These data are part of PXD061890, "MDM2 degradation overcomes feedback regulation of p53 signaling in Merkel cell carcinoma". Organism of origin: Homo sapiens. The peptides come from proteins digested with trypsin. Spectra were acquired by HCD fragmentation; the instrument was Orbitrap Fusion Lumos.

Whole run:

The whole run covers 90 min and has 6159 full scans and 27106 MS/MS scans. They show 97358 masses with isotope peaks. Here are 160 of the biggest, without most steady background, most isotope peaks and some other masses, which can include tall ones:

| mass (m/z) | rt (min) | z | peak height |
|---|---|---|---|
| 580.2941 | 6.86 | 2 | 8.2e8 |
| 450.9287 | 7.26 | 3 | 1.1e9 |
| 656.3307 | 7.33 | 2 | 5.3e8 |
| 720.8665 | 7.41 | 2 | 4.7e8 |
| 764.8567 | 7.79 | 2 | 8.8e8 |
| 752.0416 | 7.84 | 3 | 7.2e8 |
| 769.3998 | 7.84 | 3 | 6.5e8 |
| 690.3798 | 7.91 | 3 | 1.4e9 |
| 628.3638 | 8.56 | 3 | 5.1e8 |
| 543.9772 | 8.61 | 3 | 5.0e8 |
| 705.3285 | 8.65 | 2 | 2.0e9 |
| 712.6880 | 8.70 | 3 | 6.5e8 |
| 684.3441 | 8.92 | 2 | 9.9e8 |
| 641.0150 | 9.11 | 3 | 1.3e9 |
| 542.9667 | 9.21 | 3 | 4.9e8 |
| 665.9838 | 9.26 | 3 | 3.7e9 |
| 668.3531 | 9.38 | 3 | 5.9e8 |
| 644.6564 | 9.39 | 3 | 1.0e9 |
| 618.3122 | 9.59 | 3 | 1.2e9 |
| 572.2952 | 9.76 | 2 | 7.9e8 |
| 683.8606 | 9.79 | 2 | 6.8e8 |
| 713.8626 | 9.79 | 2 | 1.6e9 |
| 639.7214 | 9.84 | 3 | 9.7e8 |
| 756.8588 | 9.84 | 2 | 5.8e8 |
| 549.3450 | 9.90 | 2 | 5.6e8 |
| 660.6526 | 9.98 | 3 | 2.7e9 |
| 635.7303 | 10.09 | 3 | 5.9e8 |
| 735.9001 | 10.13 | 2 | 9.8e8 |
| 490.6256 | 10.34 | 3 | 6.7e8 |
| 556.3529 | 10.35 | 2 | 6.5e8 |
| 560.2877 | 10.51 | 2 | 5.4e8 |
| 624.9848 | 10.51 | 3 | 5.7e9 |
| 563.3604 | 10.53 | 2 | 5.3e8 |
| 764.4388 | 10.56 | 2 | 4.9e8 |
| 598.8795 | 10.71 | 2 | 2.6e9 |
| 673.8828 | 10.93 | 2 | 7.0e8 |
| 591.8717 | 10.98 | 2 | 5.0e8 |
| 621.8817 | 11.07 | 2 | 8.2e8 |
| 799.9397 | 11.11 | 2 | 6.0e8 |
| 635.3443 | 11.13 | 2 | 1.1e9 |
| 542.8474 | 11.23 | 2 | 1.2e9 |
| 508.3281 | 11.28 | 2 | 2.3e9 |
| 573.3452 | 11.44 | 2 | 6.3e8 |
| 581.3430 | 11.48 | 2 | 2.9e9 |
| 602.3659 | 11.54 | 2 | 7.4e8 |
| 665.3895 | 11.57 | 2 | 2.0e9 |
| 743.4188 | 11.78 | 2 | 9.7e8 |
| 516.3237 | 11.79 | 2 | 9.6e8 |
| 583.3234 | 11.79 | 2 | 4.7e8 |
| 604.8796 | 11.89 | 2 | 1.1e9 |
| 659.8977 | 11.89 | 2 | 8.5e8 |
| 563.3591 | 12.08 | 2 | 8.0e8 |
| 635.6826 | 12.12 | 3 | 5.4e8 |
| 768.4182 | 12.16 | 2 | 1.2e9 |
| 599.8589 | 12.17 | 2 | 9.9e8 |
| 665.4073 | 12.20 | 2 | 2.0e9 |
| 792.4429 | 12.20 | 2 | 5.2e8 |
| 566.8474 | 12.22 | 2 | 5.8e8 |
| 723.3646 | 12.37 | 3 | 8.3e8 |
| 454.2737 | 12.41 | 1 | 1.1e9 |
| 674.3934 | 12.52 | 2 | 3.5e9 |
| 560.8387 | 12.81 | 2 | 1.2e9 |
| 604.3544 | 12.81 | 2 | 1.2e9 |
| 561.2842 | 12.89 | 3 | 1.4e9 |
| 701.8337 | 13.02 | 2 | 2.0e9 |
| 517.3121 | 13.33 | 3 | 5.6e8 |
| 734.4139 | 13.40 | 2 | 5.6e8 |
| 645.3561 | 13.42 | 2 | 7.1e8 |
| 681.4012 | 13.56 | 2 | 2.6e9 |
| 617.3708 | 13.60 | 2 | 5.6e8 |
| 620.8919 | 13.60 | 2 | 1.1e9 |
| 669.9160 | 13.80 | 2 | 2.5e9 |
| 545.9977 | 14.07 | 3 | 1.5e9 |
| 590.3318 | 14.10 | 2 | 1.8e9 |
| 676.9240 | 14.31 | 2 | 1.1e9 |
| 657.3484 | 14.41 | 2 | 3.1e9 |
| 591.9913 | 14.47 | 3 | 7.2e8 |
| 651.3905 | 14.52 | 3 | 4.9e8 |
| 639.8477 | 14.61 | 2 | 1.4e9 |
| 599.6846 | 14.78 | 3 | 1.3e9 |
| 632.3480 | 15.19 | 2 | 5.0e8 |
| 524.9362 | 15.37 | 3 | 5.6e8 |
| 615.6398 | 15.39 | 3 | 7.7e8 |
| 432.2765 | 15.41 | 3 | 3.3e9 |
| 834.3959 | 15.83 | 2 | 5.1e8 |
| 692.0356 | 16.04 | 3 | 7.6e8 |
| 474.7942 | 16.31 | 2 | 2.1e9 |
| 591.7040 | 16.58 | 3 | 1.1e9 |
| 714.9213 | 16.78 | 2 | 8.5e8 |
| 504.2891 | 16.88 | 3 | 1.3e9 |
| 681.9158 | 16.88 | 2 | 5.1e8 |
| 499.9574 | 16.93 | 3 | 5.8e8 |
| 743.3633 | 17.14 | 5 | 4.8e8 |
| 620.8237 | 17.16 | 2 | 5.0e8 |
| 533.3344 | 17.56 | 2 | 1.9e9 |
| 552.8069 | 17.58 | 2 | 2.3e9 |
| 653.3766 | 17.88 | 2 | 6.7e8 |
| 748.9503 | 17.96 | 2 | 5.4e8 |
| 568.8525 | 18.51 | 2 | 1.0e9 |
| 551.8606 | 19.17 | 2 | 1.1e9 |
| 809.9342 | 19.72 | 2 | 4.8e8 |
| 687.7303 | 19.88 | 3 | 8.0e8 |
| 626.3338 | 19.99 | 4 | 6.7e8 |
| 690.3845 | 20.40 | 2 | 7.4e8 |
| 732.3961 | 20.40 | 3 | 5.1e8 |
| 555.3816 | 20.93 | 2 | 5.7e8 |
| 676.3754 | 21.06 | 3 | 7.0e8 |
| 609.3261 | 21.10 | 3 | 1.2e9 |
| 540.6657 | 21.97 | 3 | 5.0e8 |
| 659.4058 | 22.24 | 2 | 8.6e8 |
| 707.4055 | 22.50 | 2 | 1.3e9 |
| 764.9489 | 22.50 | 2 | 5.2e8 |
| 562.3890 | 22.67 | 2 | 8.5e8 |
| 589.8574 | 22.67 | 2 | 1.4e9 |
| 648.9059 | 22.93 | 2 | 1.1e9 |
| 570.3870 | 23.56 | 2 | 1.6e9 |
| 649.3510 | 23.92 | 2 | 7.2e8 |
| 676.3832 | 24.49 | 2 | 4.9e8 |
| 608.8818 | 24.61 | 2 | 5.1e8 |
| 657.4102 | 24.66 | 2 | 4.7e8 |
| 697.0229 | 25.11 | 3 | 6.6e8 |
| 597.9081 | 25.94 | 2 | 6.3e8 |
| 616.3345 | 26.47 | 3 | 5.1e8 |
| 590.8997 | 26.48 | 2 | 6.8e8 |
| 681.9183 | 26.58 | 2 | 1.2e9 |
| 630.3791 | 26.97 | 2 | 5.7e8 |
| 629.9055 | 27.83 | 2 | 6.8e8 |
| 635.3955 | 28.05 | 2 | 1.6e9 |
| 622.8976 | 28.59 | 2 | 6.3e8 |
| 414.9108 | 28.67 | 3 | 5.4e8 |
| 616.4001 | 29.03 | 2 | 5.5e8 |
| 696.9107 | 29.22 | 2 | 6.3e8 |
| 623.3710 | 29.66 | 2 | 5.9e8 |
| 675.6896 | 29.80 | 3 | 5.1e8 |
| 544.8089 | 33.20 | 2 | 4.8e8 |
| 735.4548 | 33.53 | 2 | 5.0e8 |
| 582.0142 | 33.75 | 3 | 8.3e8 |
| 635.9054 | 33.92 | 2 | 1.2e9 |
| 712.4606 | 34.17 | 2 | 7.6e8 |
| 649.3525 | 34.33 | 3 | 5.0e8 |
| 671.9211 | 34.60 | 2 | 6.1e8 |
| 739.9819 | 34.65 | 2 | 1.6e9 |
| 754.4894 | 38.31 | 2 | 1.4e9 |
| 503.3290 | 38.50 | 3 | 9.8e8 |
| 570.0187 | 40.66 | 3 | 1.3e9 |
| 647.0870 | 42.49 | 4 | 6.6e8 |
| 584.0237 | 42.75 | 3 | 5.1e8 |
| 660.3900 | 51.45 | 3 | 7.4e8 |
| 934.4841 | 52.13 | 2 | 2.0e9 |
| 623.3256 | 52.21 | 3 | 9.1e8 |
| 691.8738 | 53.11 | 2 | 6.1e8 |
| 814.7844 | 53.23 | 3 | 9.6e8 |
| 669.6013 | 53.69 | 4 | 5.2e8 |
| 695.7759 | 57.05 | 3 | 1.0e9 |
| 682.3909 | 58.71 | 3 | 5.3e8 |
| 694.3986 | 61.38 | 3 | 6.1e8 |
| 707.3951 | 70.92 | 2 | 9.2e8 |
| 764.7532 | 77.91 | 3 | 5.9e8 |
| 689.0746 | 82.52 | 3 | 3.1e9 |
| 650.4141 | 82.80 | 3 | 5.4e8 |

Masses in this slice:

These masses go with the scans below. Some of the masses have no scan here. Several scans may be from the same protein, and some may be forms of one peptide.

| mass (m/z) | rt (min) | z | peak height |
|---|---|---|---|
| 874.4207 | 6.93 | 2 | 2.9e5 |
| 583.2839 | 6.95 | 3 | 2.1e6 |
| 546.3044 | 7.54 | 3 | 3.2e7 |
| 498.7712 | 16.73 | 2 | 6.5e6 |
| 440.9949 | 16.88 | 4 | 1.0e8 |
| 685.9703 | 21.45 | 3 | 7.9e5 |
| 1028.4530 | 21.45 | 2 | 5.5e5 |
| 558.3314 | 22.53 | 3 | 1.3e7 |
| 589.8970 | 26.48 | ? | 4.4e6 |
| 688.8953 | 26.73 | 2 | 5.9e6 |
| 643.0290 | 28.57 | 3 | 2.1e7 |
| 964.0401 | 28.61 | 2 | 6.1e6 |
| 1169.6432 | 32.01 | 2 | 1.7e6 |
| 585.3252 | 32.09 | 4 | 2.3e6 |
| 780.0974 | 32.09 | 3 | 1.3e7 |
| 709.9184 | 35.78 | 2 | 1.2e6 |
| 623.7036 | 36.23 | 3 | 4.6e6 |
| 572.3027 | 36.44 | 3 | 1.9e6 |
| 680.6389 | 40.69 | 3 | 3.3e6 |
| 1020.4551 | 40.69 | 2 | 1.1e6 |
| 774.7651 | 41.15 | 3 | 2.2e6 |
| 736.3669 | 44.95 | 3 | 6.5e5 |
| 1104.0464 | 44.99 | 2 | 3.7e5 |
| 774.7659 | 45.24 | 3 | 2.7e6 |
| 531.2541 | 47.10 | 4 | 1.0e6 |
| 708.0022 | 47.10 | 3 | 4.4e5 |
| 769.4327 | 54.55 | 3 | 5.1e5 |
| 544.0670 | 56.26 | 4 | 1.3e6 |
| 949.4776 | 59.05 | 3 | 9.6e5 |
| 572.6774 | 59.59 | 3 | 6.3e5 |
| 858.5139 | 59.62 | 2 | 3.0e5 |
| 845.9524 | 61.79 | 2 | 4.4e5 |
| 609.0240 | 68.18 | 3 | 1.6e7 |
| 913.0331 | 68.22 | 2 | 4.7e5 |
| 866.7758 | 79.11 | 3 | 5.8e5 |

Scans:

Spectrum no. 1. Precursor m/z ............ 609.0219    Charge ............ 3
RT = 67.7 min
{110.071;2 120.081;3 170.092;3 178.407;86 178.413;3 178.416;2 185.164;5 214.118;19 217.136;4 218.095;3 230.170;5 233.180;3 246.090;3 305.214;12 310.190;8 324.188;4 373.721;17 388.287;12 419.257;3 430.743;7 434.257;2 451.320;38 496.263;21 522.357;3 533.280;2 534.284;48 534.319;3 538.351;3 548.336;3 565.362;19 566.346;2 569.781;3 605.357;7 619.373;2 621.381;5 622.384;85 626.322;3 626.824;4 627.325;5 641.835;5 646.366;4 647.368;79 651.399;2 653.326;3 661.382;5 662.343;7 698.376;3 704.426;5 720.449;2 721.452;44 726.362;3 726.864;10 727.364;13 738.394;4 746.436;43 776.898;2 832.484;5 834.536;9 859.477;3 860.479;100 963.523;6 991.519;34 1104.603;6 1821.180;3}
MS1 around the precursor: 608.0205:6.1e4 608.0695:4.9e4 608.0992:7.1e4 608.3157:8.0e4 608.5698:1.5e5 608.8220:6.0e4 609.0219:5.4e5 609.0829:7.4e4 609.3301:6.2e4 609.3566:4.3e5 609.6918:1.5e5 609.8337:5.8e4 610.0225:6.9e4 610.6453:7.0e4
Peak assignments:
y1: 451.320
y2: 565.362
y3: 622.384
y4: 721.452
y5: 834.536
b1: 419.257
b2: 534.284
b3: 647.368
b4: 746.436
b5: 860.479
b6: 991.519
b7: 1104.603
y2-NH3: 548.336
y3-NH3: 605.357
y4-NH3: 704.426
a3: 619.373
a5: 832.484
a6: 963.523
int VN: 214.118
int NM-CO: 218.095
int NM: 246.090
tag ion: 305.214
Candidate peptides:
1. (tmtpro)-NDIVNMLVGNK(tmtpro) - 0.99

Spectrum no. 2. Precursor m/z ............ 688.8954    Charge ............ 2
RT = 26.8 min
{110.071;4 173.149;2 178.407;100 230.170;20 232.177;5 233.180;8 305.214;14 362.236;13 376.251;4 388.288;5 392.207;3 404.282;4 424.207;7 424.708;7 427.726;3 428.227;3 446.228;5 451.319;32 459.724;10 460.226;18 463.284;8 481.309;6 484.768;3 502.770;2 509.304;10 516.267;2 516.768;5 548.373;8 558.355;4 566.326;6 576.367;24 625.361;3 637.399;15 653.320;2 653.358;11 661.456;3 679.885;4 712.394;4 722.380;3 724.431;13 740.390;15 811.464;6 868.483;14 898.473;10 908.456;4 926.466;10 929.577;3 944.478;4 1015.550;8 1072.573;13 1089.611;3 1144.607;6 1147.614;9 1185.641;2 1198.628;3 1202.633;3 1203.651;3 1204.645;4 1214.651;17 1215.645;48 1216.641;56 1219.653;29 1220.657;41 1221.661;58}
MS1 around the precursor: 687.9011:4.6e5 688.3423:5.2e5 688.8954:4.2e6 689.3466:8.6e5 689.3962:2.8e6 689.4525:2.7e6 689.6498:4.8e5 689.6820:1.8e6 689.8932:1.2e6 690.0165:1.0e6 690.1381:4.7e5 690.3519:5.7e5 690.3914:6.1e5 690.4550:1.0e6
Peak assignments:
y1: 451.319
y2: 637.399
y3: 724.431
y4: 811.464
y5: 868.483
y6: 1015.550
b1: 362.236
b2: 509.304
b3: 566.326
b4: 653.358
b5: 740.390
b6: 926.466
b5-H2O: 722.380
b6-H2O: 908.456
a2: 481.309
a4: 625.361
a5: 712.394
a6: 898.473
precursor-H2O^2: 679.885
tag ion: 305.214
Candidate peptides:
1. (tmtpro)-GFGSSWK(tmtpro) - 0.99

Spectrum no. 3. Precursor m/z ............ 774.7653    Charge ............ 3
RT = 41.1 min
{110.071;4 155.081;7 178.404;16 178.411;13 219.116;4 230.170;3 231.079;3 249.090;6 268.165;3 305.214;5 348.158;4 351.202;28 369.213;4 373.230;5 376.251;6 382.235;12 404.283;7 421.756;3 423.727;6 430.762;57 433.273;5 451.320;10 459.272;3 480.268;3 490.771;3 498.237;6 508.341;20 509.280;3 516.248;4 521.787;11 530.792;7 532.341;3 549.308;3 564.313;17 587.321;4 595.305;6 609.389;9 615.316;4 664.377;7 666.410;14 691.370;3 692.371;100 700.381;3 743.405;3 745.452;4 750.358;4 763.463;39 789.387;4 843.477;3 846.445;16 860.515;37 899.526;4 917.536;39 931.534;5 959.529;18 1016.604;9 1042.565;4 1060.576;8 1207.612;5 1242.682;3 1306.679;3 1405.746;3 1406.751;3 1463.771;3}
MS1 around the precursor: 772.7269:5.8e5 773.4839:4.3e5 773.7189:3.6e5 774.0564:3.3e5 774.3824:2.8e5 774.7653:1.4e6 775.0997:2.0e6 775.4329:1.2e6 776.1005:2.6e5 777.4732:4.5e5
Peak assignments:
y1: 451.320
y2: 508.341
y3: 609.389
y4: 666.410
y5: 763.463
y5^2: 382.235
y6: 860.515
y6^2: 430.762
y7: 917.536
y7^2: 459.272
y8: 1016.604
b1: 376.251
b2: 433.273
b3: 564.313
b4: 692.371
b6: 846.445
b7: 959.529
b8: 1060.576
b9: 1207.612
b10: 1306.679
b11: 1405.746
y5-H2O: 745.452
y5-H2O^2: 373.230
y6-H2O^2: 421.756
y7-H2O: 899.526
b8-H2O: 1042.565
b10-CH4SO: 1242.682
a4: 664.377
a7: 931.534
int PG: 155.081
int TM(ox)-H2O: 231.079
int TM(ox): 249.090
int PGL: 268.165
int TM(ox)V: 348.158
int VGPP: 351.202
int PGLT: 369.213
int PGLTM(ox): 516.248
int PGLTM(ox)V: 615.316
tag ion: 305.214
b11 13C: 1406.751
Candidate peptides:
1. (tmtpro)-AGMQPGLTM(ox)VVGPPGTGK(tmtpro) - 0.99

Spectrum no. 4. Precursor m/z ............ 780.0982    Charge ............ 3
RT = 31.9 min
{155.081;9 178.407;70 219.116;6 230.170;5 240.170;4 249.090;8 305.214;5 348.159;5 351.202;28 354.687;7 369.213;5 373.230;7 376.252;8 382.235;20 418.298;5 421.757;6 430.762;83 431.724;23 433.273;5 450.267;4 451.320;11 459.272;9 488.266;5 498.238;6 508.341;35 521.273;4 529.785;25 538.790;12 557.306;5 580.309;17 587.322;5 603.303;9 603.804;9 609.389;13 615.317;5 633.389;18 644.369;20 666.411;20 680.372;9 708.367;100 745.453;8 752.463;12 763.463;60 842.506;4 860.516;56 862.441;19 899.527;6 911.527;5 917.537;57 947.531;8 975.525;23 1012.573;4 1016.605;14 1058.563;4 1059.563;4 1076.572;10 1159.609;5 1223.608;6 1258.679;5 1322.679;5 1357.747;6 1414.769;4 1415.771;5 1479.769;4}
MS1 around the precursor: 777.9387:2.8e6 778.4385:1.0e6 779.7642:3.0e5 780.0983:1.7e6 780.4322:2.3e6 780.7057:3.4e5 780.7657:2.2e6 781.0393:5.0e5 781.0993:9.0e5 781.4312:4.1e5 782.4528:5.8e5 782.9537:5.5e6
Against scan 3, the neutral mass is about 16.00 Da heavier. Shared peaks include that scan's y4, y5, y5^2, y6, y6^2, y7, y7^2 and y8. Moved by the same mass: scan 3's b3 to 580.309, b4 to 708.367, b6 to 862.441, b7 to 975.525, b8 to 1076.572.
Peak assignments:
y1: 451.320
y2: 508.341
y3: 609.389
y4: 666.411
y5: 763.463
y5^2: 382.235
y6: 860.516
y6^2: 430.762
y7: 917.537
y7^2: 459.272
y8: 1016.605
b1: 376.252
b2: 433.273
b3: 580.309
b4: 708.367
b6: 862.441
b7: 975.525
b8: 1076.572
b9: 1223.608
b10: 1322.679
y5-H2O: 745.453
y5-H2O^2: 373.230
y6-H2O: 842.506
y6-H2O^2: 421.757
y7-H2O: 899.527
y7-H2O^2: 450.267
b4-CH4SO: 644.369
b7-CH4SO: 911.527
b8-CH4SO: 1012.573
b8-H2O: 1058.563
b9-CH4SO: 1159.609
b10-CH4SO: 1258.679
b11-CH4SO: 1357.747
b12-CH4SO: 1414.769
a4: 680.372
a7: 947.531
int PG: 155.081
int TM(ox): 249.090
int TM(ox)V: 348.159
int VGPP: 351.202
int PGLT: 369.213
int PGLTM(ox)V: 615.317
tag ion: 305.214
b8-H2O 13C: 1059.563
b12-CH4SO 13C: 1415.771
Candidate peptides:
1. (tmtpro)-AGM(ox)QPGLTM(ox)VVGPPGTGK(tmtpro) - 0.99

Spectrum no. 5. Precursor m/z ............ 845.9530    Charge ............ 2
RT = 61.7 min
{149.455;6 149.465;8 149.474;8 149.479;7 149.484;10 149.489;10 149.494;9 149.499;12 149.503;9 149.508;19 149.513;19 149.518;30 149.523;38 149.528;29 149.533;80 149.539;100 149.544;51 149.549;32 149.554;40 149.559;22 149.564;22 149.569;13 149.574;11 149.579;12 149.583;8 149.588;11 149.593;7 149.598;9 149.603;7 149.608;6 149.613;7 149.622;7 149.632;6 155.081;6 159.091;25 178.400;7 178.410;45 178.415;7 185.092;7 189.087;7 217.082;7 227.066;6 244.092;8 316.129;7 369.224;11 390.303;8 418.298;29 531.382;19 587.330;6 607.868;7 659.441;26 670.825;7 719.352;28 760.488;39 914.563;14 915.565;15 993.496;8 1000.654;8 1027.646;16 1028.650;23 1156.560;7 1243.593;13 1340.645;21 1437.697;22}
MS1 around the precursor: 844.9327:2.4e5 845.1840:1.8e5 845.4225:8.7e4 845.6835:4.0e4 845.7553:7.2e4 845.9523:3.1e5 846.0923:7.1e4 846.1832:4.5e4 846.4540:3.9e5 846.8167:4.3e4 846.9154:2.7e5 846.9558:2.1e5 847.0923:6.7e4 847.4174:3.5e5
Peak assignments:
b1: 418.298
b2: 531.382
b3: 659.441
b4: 760.488
b6: 914.563
b7: 1027.646
y2-H2O: 244.092
a1: 390.303
imm. W: 159.091
b6 13C: 915.565
Candidate peptides:
1. (tmtpro)-IIQTPGLWESEN - 0.99

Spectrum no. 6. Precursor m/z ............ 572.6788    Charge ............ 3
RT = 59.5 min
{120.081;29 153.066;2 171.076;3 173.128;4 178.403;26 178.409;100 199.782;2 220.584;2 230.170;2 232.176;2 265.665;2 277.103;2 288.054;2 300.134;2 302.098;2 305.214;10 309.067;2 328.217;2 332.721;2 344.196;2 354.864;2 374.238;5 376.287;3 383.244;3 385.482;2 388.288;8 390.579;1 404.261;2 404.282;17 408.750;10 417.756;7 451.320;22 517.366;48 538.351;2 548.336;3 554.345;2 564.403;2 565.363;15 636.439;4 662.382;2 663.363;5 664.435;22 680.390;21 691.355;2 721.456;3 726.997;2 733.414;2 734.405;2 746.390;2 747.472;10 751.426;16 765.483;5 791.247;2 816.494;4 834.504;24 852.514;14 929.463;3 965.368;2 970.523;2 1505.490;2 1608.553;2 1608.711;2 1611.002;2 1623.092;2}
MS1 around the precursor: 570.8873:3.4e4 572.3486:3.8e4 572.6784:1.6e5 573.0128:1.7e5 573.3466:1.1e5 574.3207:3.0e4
Peak assignments:
y1: 451.320
y2: 565.363
y3: 680.390
y4: 751.426
b1: 404.282
b2: 517.366
b3: 664.435
b4: 765.483
b5: 852.514
y2-NH3: 548.336
y3-H2O: 662.382
y3-NH3: 663.363
y4-H2O: 733.414
y4-NH3: 734.405
b4-H2O: 747.472
b5-H2O: 834.504
a1: 376.287
a3: 636.439
imm. F: 120.081
tag ion: 305.214
Candidate peptides:
1. (tmtpro)-VLFTSLADNK(tmtpro) - 0.99

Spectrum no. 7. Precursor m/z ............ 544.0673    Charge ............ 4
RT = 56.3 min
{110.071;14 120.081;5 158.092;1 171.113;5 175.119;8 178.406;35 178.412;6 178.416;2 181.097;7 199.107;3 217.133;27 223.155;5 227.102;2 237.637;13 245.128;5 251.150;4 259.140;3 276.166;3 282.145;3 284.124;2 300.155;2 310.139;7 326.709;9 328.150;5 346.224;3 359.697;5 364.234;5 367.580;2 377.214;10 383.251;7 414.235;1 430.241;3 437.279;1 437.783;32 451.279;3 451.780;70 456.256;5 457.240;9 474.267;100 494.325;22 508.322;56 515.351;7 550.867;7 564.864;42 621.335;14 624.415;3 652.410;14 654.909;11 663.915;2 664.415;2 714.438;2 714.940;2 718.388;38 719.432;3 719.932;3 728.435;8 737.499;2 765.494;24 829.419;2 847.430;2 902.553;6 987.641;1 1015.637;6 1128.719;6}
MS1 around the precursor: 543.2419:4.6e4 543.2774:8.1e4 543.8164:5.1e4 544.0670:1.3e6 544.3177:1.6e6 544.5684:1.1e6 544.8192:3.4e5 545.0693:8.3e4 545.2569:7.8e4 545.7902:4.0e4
Peak assignments:
y1: 175.119
y2: 276.166
y3: 377.214
y4: 474.267
y4^2: 237.637
y5: 621.335
y6: 718.388
y6^2: 359.697
y7: 847.430
b2: 515.351
b3: 652.410
b3^2: 326.709
b4: 765.494
b4^2: 383.251
b5: 902.553
b5^2: 451.780
b6: 1015.637
b6^2: 508.322
b7: 1128.719
b7^2: 564.864
b9^2: 663.915
b10^2: 728.435
y1-NH3: 158.092
y2-NH3: 259.140
y4-H2O: 456.256
y4-NH3: 457.240
y7-H2O: 829.419
b9-H2O^2: 654.909
b10-H2O^2: 719.432
a3: 624.415
a4: 737.499
a6: 987.641
int PT-CO: 171.113
int PT-H2O: 181.097
int PT: 199.107
int PF-CO: 217.133
int LH-CO: 223.155
int EP: 227.102
int PF: 245.128
int LH: 251.150
int PTT-H2O: 282.145
int PTT: 300.155
int PTE-H2O: 310.139
int PTE: 328.150
int LHL: 364.234
imm. H: 110.071
imm. F: 120.081
b9^2 13C: 664.415
b10-H2O^2 13C: 719.932
Candidate peptides:
1. (tmtpro)-PLHLHIIPTEPFPTTR - 0.99

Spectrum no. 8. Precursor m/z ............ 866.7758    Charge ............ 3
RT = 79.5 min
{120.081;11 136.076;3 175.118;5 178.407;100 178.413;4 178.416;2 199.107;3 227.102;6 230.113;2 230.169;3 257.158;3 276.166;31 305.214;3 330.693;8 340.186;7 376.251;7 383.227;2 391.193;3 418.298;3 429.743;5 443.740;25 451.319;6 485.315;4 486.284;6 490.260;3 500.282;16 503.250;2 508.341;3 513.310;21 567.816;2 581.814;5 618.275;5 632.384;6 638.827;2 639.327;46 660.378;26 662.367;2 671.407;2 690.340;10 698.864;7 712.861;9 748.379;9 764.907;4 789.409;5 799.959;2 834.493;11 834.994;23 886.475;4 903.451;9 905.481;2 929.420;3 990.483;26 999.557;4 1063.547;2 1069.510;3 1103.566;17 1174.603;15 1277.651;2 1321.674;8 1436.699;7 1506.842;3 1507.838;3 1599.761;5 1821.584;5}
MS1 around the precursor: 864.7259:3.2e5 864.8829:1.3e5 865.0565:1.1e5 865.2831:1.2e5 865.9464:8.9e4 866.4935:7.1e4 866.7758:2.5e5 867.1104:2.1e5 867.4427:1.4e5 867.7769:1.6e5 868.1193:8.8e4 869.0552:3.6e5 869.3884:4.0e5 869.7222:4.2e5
Peak assignments:
y1: 175.118
y2: 276.166
y3: 391.193
y4: 490.260
y6: 690.340
y7: 789.409
y8: 903.451
y9: 990.483
y10: 1103.566
y11: 1174.603
y12: 1321.674
y13: 1436.699
y14: 1599.761
b1: 376.251
b2: 513.310
b2^2: 257.158
b3: 660.378
b3^2: 330.693
b5: 886.475
b5^2: 443.740
b6: 999.557
b6^2: 500.282
b7^2: 581.814
b8: 1277.651
b8^2: 639.327
b9^2: 712.861
b10^2: 748.379
a2: 485.315
a3: 632.384
int PE-CO: 199.107
int PE: 227.102
int PEL: 340.186
int PELY: 503.250
int PELYD: 618.275
imm. F: 120.081
imm. Y: 136.076
tag ion: 305.214
Candidate peptides:
1. (tmtpro)-AHFPELYDFALSNVAEVDTR - 0.99

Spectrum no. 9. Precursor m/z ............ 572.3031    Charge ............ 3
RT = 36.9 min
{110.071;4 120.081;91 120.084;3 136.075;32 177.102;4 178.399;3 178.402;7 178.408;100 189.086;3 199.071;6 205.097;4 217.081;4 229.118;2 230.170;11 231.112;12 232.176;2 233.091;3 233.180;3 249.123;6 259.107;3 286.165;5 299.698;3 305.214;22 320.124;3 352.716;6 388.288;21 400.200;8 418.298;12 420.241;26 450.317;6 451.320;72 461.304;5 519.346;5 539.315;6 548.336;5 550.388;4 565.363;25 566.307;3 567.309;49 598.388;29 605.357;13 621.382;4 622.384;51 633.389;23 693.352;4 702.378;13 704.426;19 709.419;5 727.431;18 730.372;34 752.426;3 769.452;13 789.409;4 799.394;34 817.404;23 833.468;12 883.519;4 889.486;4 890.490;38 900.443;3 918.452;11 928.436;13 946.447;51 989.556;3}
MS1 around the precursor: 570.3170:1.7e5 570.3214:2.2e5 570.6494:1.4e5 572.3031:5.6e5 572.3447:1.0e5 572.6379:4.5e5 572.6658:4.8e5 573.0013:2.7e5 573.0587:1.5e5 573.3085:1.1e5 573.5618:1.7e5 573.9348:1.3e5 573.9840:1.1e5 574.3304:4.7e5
Peak assignments:
y1: 451.320
y2: 565.363
y3: 622.384
y4: 769.452
b1: 420.241
b2: 567.309
b3: 730.372
b4: 817.404
b5: 946.447
y2-NH3: 548.336
y3-NH3: 605.357
y4-NH3: 752.426
b4-H2O: 799.394
b5-H2O: 928.436
a2: 539.315
a3: 702.378
a4: 789.409
a5: 918.452
int FG-CO: 177.102
int SE-CO: 189.086
int SE-H2O: 199.071
int FG: 205.097
int SE: 217.081
imm. F: 120.081
imm. Y: 136.075
tag ion: 305.214
Candidate peptides:
1. (tmtpro)-DFYSEFGNK(tmtpro) - 0.99

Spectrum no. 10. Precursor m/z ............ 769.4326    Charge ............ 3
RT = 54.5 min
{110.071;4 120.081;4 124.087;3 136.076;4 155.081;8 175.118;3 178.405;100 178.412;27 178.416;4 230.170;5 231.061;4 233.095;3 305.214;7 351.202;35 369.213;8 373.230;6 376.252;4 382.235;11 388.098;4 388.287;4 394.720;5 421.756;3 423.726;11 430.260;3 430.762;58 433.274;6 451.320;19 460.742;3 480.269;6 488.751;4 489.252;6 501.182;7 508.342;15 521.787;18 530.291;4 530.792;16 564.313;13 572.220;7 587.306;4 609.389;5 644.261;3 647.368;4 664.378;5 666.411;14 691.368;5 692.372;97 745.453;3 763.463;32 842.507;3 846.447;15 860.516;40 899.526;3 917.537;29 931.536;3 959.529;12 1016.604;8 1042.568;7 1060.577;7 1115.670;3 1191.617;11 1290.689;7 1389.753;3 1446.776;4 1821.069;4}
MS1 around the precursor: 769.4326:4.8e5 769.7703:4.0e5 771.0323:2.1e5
Relative to scan 3, the neutral mass is about 16.00 Da lighter. Shared peaks include that scan's y3, y4, y5, y5^2, y6, y6^2, y7 and y8. Moved by the same mass: that scan's b9 to 1191.617, b10 to 1290.689, b11 to 1389.753.
Peak assignments:
y1: 451.320
y2: 508.342
y3: 609.389
y4: 666.411
y5: 763.463
y5^2: 382.235
y6: 860.516
y6^2: 430.762
y7: 917.537
y8: 1016.604
y9: 1115.670
b1: 376.252
b2: 433.274
b3: 564.313
b4: 692.372
b6: 846.447
b7: 959.529
b8: 1060.577
b9: 1191.617
b10: 1290.689
b11: 1389.753
b12: 1446.776
y5-H2O: 745.453
y5-H2O^2: 373.230
y6-H2O: 842.507
y6-H2O^2: 421.756
y7-H2O: 899.526
b8-H2O: 1042.568
a4: 664.378
a7: 931.536
int PG: 155.081
int TM: 233.095
int VGPP: 351.202
int PGLT: 369.213
tag ion: 305.214
Candidate peptides:
1. (tmtpro)-AGMQPGLTMVVGPPGTGK(tmtpro) - 0.99

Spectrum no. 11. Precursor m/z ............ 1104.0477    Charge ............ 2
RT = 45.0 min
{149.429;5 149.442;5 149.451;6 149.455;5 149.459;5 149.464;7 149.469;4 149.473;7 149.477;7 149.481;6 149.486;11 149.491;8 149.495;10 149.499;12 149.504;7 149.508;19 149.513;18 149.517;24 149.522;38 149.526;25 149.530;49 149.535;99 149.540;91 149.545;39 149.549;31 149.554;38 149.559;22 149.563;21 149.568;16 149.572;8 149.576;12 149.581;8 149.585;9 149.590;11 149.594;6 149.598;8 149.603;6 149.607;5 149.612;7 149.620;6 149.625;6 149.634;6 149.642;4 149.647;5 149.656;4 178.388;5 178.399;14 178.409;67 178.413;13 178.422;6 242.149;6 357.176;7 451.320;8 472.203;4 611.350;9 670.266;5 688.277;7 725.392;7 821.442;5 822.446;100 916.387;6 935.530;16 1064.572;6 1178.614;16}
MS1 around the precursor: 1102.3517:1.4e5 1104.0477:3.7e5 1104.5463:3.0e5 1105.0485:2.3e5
Peak assignments:
y1: 451.320
y2: 611.350
y3: 725.392
y4: 822.446
y5: 935.530
y6: 1064.572
y7: 1178.614
b6: 688.277
b8: 916.387
b6-H2O: 670.266
Candidate peptides:
1. SDLQDELDINELPNC(cam)K(tmtpro) - 0.99

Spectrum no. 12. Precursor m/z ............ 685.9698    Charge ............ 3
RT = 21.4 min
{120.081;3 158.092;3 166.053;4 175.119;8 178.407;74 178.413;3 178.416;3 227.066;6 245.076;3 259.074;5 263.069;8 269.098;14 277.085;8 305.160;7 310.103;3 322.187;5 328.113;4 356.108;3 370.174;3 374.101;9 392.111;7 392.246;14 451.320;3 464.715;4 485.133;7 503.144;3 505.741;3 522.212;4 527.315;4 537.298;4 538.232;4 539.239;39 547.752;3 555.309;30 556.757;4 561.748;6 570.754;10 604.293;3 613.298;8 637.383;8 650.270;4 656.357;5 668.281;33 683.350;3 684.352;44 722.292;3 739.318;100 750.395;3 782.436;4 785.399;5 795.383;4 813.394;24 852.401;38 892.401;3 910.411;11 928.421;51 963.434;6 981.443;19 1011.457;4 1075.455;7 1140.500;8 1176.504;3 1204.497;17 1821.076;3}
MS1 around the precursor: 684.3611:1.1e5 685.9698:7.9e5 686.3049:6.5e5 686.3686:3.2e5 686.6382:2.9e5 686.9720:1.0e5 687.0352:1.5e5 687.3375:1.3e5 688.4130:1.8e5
Peak assignments:
y1: 175.119
y2: 322.187
y4: 539.239
y5: 668.281
y6: 739.318
y7: 852.401
y8: 981.443
b1: 392.246
b2: 555.309
b3: 684.352
b4: 813.394
b5: 928.421
b6: 1075.455
b7: 1204.497
y1-NH3: 158.092
y2-NH3: 305.160
y4-NH3: 522.212
y5-H2O: 650.270
y6-NH3: 722.292
y8-H2O: 963.434
b2-H2O: 537.298
b4-H2O: 795.383
b5-H2O: 910.411
b6-CH4SO: 1011.457
b7-CH4SO: 1140.500
a2: 527.315
a3: 656.357
a4: 785.399
a7: 1176.504
int ED-H2O: 227.066
int ED: 245.076
int M(ox)E-H2O: 259.074
int DM(ox): 263.069
int M(ox)E: 277.085
int EDM(ox)-H2O: 374.101
int EDM(ox): 392.111
imm. F: 120.081
Candidate peptides:
1. (tmtpro)-SYEEDM(ox)EIAEGC(cam)FR - 0.99

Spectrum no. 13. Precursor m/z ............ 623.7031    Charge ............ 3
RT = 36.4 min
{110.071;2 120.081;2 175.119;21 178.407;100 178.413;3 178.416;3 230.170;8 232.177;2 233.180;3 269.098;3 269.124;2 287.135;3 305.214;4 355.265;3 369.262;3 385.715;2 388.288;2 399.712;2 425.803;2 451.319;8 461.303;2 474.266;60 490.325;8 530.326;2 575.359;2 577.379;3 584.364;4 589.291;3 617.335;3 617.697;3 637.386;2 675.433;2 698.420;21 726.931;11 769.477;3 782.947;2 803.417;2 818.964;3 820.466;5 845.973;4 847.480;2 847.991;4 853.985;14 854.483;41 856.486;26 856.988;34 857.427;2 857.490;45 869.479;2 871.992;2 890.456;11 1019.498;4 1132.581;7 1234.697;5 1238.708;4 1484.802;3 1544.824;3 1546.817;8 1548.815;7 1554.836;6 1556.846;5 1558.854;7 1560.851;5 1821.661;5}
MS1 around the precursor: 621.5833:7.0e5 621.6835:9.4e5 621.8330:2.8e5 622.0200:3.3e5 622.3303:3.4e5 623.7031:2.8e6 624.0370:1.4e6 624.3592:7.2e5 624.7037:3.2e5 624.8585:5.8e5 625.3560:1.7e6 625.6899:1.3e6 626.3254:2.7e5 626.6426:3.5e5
Peak assignments:
y1: 175.119
y4: 474.266
y5: 589.291
y7: 803.417
y8: 890.456
y9: 1019.498
y10: 1132.581
b1^2: 369.262
b2^2: 425.803
b3^2: 490.325
b5^2: 584.364
b7^2: 698.420
b8^2: 726.931
b10^2: 847.991
y2-NH3: 287.135
b5-H2O^2: 575.359
precursor-H2O^3: 617.697
tag ion: 305.214
Candidate peptides:
1. (tmtpro)-K(tmtpro)LESTLDGLER - 0.99

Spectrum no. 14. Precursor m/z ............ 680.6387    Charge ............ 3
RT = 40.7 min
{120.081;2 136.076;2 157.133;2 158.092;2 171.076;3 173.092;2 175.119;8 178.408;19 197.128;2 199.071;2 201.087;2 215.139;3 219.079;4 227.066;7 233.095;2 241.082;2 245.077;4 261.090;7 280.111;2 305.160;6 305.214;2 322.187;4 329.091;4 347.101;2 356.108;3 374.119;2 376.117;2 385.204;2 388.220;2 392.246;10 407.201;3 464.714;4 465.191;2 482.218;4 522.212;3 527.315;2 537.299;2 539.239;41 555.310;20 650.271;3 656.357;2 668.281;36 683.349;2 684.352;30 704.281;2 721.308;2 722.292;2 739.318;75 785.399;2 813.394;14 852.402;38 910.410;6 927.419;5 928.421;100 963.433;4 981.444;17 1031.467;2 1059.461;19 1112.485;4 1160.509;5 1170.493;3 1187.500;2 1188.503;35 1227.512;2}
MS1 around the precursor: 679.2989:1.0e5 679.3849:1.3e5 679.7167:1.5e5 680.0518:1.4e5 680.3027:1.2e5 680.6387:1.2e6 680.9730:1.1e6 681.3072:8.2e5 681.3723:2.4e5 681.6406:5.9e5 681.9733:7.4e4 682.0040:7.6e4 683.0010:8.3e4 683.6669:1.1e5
Relative to scan 12, this peptide measures about 15.99 Da lighter. The peaks in common include scan 12's b5, y1, y2, y4, y5, y6, y7 and y8. Moved by the same mass: scan 12's b6 to 1059.461, b7 to 1188.503.
Peak assignments:
y1: 175.119
y2: 322.187
y3: 482.218
y4: 539.239
y5: 668.281
y6: 739.318
y7: 852.402
y8: 981.444
y9: 1112.485
y10: 1227.512
b1: 392.246
b2: 555.310
b3: 684.352
b4: 813.394
b5: 928.421
b6: 1059.461
b7: 1188.503
y1-NH3: 158.092
y2-NH3: 305.160
y3-NH3: 465.191
y4-NH3: 522.212
y5-H2O: 650.271
y6-H2O: 721.308
y6-NH3: 722.292
y8-H2O: 963.433
b2-H2O: 537.299
b5-H2O: 910.410
b7-H2O: 1170.493
a2: 527.315
a3: 656.357
a4: 785.399
a6: 1031.467
a7: 1160.509
int AE-CO: 173.092
int AE: 201.087
int ED-H2O: 227.066
int ME-CO: 233.095
int ED: 245.077
int ME: 261.090
int EGC(cam)-H2O: 329.091
int EGC(cam): 347.101
int EED-H2O: 356.108
int EED: 374.119
int EDM: 376.117
imm. F: 120.081
imm. Y: 136.076
tag ion: 305.214
Candidate peptides:
1. (tmtpro)-SYEEDMEIAEGC(cam)FR - 0.99

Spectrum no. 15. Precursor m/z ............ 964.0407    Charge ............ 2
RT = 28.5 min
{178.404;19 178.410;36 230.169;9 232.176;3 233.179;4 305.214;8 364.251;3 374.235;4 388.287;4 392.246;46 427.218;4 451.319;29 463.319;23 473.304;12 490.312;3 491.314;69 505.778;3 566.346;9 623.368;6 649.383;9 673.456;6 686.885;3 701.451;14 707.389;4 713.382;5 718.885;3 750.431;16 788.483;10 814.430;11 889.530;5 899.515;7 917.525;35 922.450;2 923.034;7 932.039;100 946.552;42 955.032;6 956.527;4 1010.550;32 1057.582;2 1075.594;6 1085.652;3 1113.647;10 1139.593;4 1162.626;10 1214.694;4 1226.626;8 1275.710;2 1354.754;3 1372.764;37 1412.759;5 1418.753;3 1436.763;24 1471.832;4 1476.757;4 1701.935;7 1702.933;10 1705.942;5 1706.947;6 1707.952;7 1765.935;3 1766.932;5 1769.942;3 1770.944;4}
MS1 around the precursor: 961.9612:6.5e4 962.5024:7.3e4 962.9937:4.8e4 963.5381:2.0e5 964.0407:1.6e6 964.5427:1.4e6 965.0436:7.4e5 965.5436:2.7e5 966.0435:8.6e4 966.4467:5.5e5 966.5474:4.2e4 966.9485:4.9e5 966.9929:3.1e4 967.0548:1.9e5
Peak assignments:
y1: 451.319
y2: 566.346
y3: 713.382
y4: 814.430
y6: 1010.550
y6^2: 505.778
y7: 1139.593
y8: 1226.626
y10: 1436.763
y10^2: 718.885
b1: 392.246
b2: 491.314
b4: 701.451
b5: 788.483
b6: 917.525
b8: 1113.647
b9: 1214.694
b11: 1476.757
y3-CH4SO: 649.383
y4-CH4SO: 750.431
y6-CH4SO: 946.552
y7-CH4SO: 1075.594
y8-CH4SO: 1162.626
y9-CH4SO: 1275.710
y10-CH4SO: 1372.764
y10-H2O: 1418.753
y10-CH4SO^2: 686.885
y11-CH4SO: 1471.832
b2-H2O: 473.304
b6-H2O: 899.515
b11-CH4SO: 1412.759
a1: 364.251
a2: 463.319
a4: 673.456
a6: 889.530
a8: 1085.652
precursor-CH4SO^2: 932.039
precursor-H2O^2: 955.032
int PLSE: 427.218
tag ion: 305.214
Candidate peptides:
1. (tmtpro)-SVPLSEPVTM(ox)DK(tmtpro) - 0.99

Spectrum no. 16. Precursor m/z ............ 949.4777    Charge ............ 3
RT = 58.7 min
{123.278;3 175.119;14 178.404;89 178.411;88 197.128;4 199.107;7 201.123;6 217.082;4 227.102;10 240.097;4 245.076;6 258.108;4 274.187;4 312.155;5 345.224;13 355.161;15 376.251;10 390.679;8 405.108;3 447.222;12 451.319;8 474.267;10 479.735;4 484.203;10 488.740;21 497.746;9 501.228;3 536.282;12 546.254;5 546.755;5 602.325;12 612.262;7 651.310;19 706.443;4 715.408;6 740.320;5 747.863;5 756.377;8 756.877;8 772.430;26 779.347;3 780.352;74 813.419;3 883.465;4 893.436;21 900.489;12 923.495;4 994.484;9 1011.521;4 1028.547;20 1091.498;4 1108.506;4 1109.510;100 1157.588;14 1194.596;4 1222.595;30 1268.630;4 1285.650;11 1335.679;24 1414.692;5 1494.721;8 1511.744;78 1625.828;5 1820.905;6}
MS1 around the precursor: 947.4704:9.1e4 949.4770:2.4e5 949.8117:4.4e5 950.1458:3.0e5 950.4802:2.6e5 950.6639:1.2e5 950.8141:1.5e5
Peak assignments:
y1: 175.119
y2: 274.187
y3: 345.224
y4: 474.267
y5: 602.325
y6: 715.408
y7: 772.430
y8: 900.489
y9: 1028.547
y10: 1157.588
y11: 1285.650
y12: 1414.692
y13: 1511.744
y13^2: 756.377
b1: 376.251
b2: 536.282
b3: 651.310
b4: 780.352
b5: 893.436
b6: 994.484
b7: 1109.510
b8: 1222.595
b9: 1335.679
y8-NH3: 883.465
y9-NH3: 1011.521
y11-NH3: 1268.630
y13-NH3: 1494.721
y13-NH3^2: 747.863
b7-H2O: 1091.498
a8: 1194.596
int PE-CO: 199.107
int TD: 217.082
int PE: 227.102
int EQ-H2O: 240.097
int DE: 245.076
int EQ: 258.108
int PEQ: 355.161
int C(cam)DE: 405.108
int PEQE: 484.203
int PEQEQ: 612.262
int PEQEQQ: 740.320
y13^2 13C: 756.877
Candidate peptides:
1. (tmtpro)-AC(cam)DELTDILPEQEQQGLQEAVR - 0.99

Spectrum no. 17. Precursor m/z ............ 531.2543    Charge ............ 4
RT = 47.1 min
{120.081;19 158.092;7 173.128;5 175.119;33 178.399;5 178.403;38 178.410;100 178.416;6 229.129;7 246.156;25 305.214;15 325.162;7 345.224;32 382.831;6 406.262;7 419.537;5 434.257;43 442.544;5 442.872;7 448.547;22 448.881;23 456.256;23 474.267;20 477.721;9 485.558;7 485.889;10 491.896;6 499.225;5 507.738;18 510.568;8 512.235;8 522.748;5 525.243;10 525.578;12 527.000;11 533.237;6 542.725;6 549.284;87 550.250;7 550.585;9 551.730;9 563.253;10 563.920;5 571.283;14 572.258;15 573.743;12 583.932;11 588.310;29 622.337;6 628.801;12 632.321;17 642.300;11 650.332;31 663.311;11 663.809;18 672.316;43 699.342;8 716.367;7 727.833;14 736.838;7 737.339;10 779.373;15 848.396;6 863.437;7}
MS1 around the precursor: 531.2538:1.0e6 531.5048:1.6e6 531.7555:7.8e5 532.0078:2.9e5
Peak assignments:
y1: 175.119
y2: 246.156
y3: 345.224
y4: 474.267
y5: 588.310
y6: 716.367
y7: 863.437
y9^2: 572.258
y10^2: 628.801
y11^2: 672.316
y12^2: 736.838
b1: 434.257
b2: 549.284
b3: 650.332
b4: 779.373
y1-NH3: 158.092
y2-NH3: 229.129
y4-H2O: 456.256
y5-NH3: 571.283
y6-NH3: 699.342
y9-H2O^2: 563.253
y11-H2O^2: 663.311
y11-NH3^2: 663.809
y12-H2O^2: 727.833
b3-H2O: 632.321
b5-H2O: 848.396
a1: 406.262
a3: 622.337
precursor-NH3^4: 527.000
imm. F: 120.081
tag ion: 305.214
y12^2 13C: 737.339
Candidate peptides:
1. (tmtpro)-EDTESLEIFQNEVAR plus a calcium ion in place of two protons (+37.947 Da), site not determined - 0.90

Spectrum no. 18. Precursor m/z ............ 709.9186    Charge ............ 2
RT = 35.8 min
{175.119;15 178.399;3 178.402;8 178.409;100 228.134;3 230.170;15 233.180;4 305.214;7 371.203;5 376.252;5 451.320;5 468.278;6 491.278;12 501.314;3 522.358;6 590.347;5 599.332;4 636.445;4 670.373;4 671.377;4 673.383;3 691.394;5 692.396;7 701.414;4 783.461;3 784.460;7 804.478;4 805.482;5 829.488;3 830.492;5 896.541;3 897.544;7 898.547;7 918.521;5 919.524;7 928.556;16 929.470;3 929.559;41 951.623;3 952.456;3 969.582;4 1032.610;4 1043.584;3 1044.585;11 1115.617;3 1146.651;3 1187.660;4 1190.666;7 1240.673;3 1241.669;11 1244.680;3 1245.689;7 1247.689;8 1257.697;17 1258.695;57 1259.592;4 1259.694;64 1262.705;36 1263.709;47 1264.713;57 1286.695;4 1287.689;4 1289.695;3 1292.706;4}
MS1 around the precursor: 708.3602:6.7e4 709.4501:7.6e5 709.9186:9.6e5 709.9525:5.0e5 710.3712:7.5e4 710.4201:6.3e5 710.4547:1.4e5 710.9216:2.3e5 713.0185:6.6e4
Peak assignments:
y1: 175.119
y4: 501.314
y7: 829.488
y8: 928.556
y9: 1043.584
b1: 376.252
b2: 491.278
b3: 590.347
b4: 691.394
b5: 804.478
b6: 918.521
y3-NH3: 371.203
b4-H2O: 673.383
tag ion: 305.214
Candidate peptides:
1. (tmtpro)-ADVTINLNVR - 0.90

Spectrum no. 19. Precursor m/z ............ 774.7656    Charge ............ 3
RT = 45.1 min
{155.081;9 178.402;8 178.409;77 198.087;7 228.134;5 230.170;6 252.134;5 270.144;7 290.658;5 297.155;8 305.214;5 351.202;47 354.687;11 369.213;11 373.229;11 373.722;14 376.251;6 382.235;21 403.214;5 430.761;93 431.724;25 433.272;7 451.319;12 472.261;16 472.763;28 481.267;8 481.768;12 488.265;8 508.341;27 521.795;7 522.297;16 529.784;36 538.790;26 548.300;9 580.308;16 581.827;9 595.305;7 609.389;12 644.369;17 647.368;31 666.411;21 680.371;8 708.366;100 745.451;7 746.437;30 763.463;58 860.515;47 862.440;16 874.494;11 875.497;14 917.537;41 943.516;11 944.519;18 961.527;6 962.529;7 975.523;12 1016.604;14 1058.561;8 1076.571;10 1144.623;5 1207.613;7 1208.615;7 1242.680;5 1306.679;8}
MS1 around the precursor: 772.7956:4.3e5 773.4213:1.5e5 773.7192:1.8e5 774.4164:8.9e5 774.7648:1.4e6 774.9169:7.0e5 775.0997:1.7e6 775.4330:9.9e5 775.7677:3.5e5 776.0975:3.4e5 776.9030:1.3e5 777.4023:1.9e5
The same precursor as scan 3, but 4 min later. A modification may sit on another residue here, which would move the fragments between the two sites. The peaks in common include scan 3's y3, y4, y5, y5^2, y6, y6^2, y7 and y8.
Peak assignments:
y1: 451.319
y2: 508.341
y3: 609.389
y4: 666.411
y5: 763.463
y5^2: 382.235
y6: 860.515
y6^2: 430.761
y7: 917.537
y8: 1016.604
b1: 376.251
b2: 433.272
b3: 580.308
b4: 708.366
b6: 862.440
b7: 975.523
b8: 1076.571
b9: 1207.613
b10: 1306.679
y5-H2O: 745.451
y5-NH3: 746.437
y5-H2O^2: 373.229
y5-NH3^2: 373.722
b4-CH4SO: 644.369
b8-H2O: 1058.561
b10-CH4SO: 1242.680
a4: 680.371
int PG: 155.081
int GPP: 252.134
int VGPP: 351.202
int PGLT: 369.213
tag ion: 305.214
b9 13C: 1208.615
Candidate peptides:
1. (tmtpro)-AGM(ox)QPGLTMVVGPPGTGK(tmtpro) - 0.99

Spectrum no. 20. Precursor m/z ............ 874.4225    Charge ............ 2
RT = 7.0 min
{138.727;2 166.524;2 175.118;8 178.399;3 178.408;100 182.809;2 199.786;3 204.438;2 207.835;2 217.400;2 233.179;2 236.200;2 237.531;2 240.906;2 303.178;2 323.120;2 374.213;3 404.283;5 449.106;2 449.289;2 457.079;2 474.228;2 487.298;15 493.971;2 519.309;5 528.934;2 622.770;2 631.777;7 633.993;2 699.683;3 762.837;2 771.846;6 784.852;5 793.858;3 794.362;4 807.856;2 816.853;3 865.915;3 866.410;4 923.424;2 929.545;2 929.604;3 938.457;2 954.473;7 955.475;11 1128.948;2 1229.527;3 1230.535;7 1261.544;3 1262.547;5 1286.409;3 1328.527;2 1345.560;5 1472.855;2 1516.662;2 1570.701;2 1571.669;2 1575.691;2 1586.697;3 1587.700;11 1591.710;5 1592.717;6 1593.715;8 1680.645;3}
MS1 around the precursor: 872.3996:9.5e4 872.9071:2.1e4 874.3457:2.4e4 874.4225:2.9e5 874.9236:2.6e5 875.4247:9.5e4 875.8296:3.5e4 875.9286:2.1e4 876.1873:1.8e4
Peak assignments:
y1: 175.118
y2: 303.178
y3: 374.213
y4: 487.298
y8: 954.473
y10: 1229.527
b1: 404.283
b2: 519.309
b4: 794.362
b8: 1261.544
precursor-NH3^2: 865.915
precursor-NH3^2 13C: 866.410
Candidate peptides:
1. (tmtpro)-VDC(cam)DQHSDIAQR - 0.99

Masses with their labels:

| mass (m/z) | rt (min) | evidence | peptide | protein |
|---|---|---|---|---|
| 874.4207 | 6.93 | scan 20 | (tmtpro)-VDC(cam)DQHSDIAQR | ERP44 |
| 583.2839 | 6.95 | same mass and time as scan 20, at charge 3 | (tmtpro)-VDC(cam)DQHSDIAQR | ERP44 |
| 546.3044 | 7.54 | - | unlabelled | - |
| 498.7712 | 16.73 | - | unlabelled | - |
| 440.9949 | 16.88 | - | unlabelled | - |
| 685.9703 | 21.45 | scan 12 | (tmtpro)-SYEEDM(ox)EIAEGC(cam)FR | AQR |
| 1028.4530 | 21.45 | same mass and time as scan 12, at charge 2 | (tmtpro)-SYEEDM(ox)EIAEGC(cam)FR | AQR |
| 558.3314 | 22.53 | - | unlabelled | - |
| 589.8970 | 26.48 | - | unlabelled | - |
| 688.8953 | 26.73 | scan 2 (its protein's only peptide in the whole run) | (tmtpro)-GFGSSWK(tmtpro) | VPS52 (rests on one peptide) |
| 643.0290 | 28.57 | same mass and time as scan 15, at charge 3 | (tmtpro)-SVPLSEPVTM(ox)DK(tmtpro) | AQR |
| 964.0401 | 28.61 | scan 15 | (tmtpro)-SVPLSEPVTM(ox)DK(tmtpro) | AQR |
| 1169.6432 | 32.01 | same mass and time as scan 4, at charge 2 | (tmtpro)-AGM(ox)QPGLTM(ox)VVGPPGTGK(tmtpro) | AQR |
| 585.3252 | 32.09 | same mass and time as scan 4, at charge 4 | (tmtpro)-AGM(ox)QPGLTM(ox)VVGPPGTGK(tmtpro) | AQR |
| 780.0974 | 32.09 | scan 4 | (tmtpro)-AGM(ox)QPGLTM(ox)VVGPPGTGK(tmtpro) | AQR |
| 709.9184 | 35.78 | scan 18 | (tmtpro)-ADVTINLNVR | AQR |
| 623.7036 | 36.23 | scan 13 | (tmtpro)-K(tmtpro)LESTLDGLER | SYNE1 |
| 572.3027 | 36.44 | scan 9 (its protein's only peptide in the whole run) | (tmtpro)-DFYSEFGNK(tmtpro) | NISCH (rests on one peptide) |
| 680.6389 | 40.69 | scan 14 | (tmtpro)-SYEEDMEIAEGC(cam)FR | AQR |
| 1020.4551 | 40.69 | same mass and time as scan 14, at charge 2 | (tmtpro)-SYEEDMEIAEGC(cam)FR | AQR |
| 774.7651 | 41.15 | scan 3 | (tmtpro)-AGMQPGLTM(ox)VVGPPGTGK(tmtpro) | AQR |
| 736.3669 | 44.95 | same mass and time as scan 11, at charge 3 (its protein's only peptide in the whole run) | SDLQDELDINELPNC(cam)K(tmtpro) | PPP4R1 (rests on one peptide) |
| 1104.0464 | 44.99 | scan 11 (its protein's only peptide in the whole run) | SDLQDELDINELPNC(cam)K(tmtpro) | PPP4R1 (rests on one peptide) |
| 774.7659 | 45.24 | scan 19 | (tmtpro)-AGM(ox)QPGLTMVVGPPGTGK(tmtpro) | AQR |
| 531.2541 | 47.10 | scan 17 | (tmtpro)-EDTESLEIFQNEVAR with a calcium ion in place of two protons (+37.947 Da) (unlocalised) | ERP44 |
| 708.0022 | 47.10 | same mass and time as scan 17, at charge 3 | (tmtpro)-EDTESLEIFQNEVAR with a calcium ion in place of two protons (+37.947 Da); the site is not settled | ERP44 |
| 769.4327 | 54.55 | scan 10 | (tmtpro)-AGMQPGLTMVVGPPGTGK(tmtpro) | AQR |
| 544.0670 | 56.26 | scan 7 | (tmtpro)-PLHLHIIPTEPFPTTR | AQR |
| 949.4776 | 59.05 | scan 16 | (tmtpro)-AC(cam)DELTDILPEQEQQGLQEAVR | SYNE1 |
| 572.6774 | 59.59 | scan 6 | (tmtpro)-VLFTSLADNK(tmtpro) | SYNE1 |
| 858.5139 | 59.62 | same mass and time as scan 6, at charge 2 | (tmtpro)-VLFTSLADNK(tmtpro) | SYNE1 |
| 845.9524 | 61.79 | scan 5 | (tmtpro)-IIQTPGLWESEN | RAB18 |
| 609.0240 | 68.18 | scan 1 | (tmtpro)-NDIVNMLVGNK(tmtpro) | RAB18 |
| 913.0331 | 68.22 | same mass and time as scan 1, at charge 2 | (tmtpro)-NDIVNMLVGNK(tmtpro) | RAB18 |
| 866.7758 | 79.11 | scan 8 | (tmtpro)-AHFPELYDFALSNVAEVDTR | AQR |

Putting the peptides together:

- Scans 1 and 5: 2 peptides of Ras-related protein Rab-18 (RAB18, Q9NP72). These scans cover residues 113-123 and 169-180 of its 206 residues.
- Scans 3, 4, 7, 8, 10, 12, 14, 15, 18 and 19: 6 peptides of RNA helicase aquarius (AQR, O60306). These scans cover residues 235-246, 343-362, 537-546, 812-829, 986-999 and 1327-1342 of its 1485 residues.
- Scans 6, 13 and 16: 3 peptides of Nesprin-1 (SYNE1, Q8NF91). These scans cover residues 981-1002, 1316-1326 and 6495-6504 of its 8797 residues.
- Scans 17 and 20: 2 peptides of Endoplasmic reticulum resident protein 44 (ERP44, Q9BS26). These scans cover residues 90-101 and 271-285 of its 406 residues.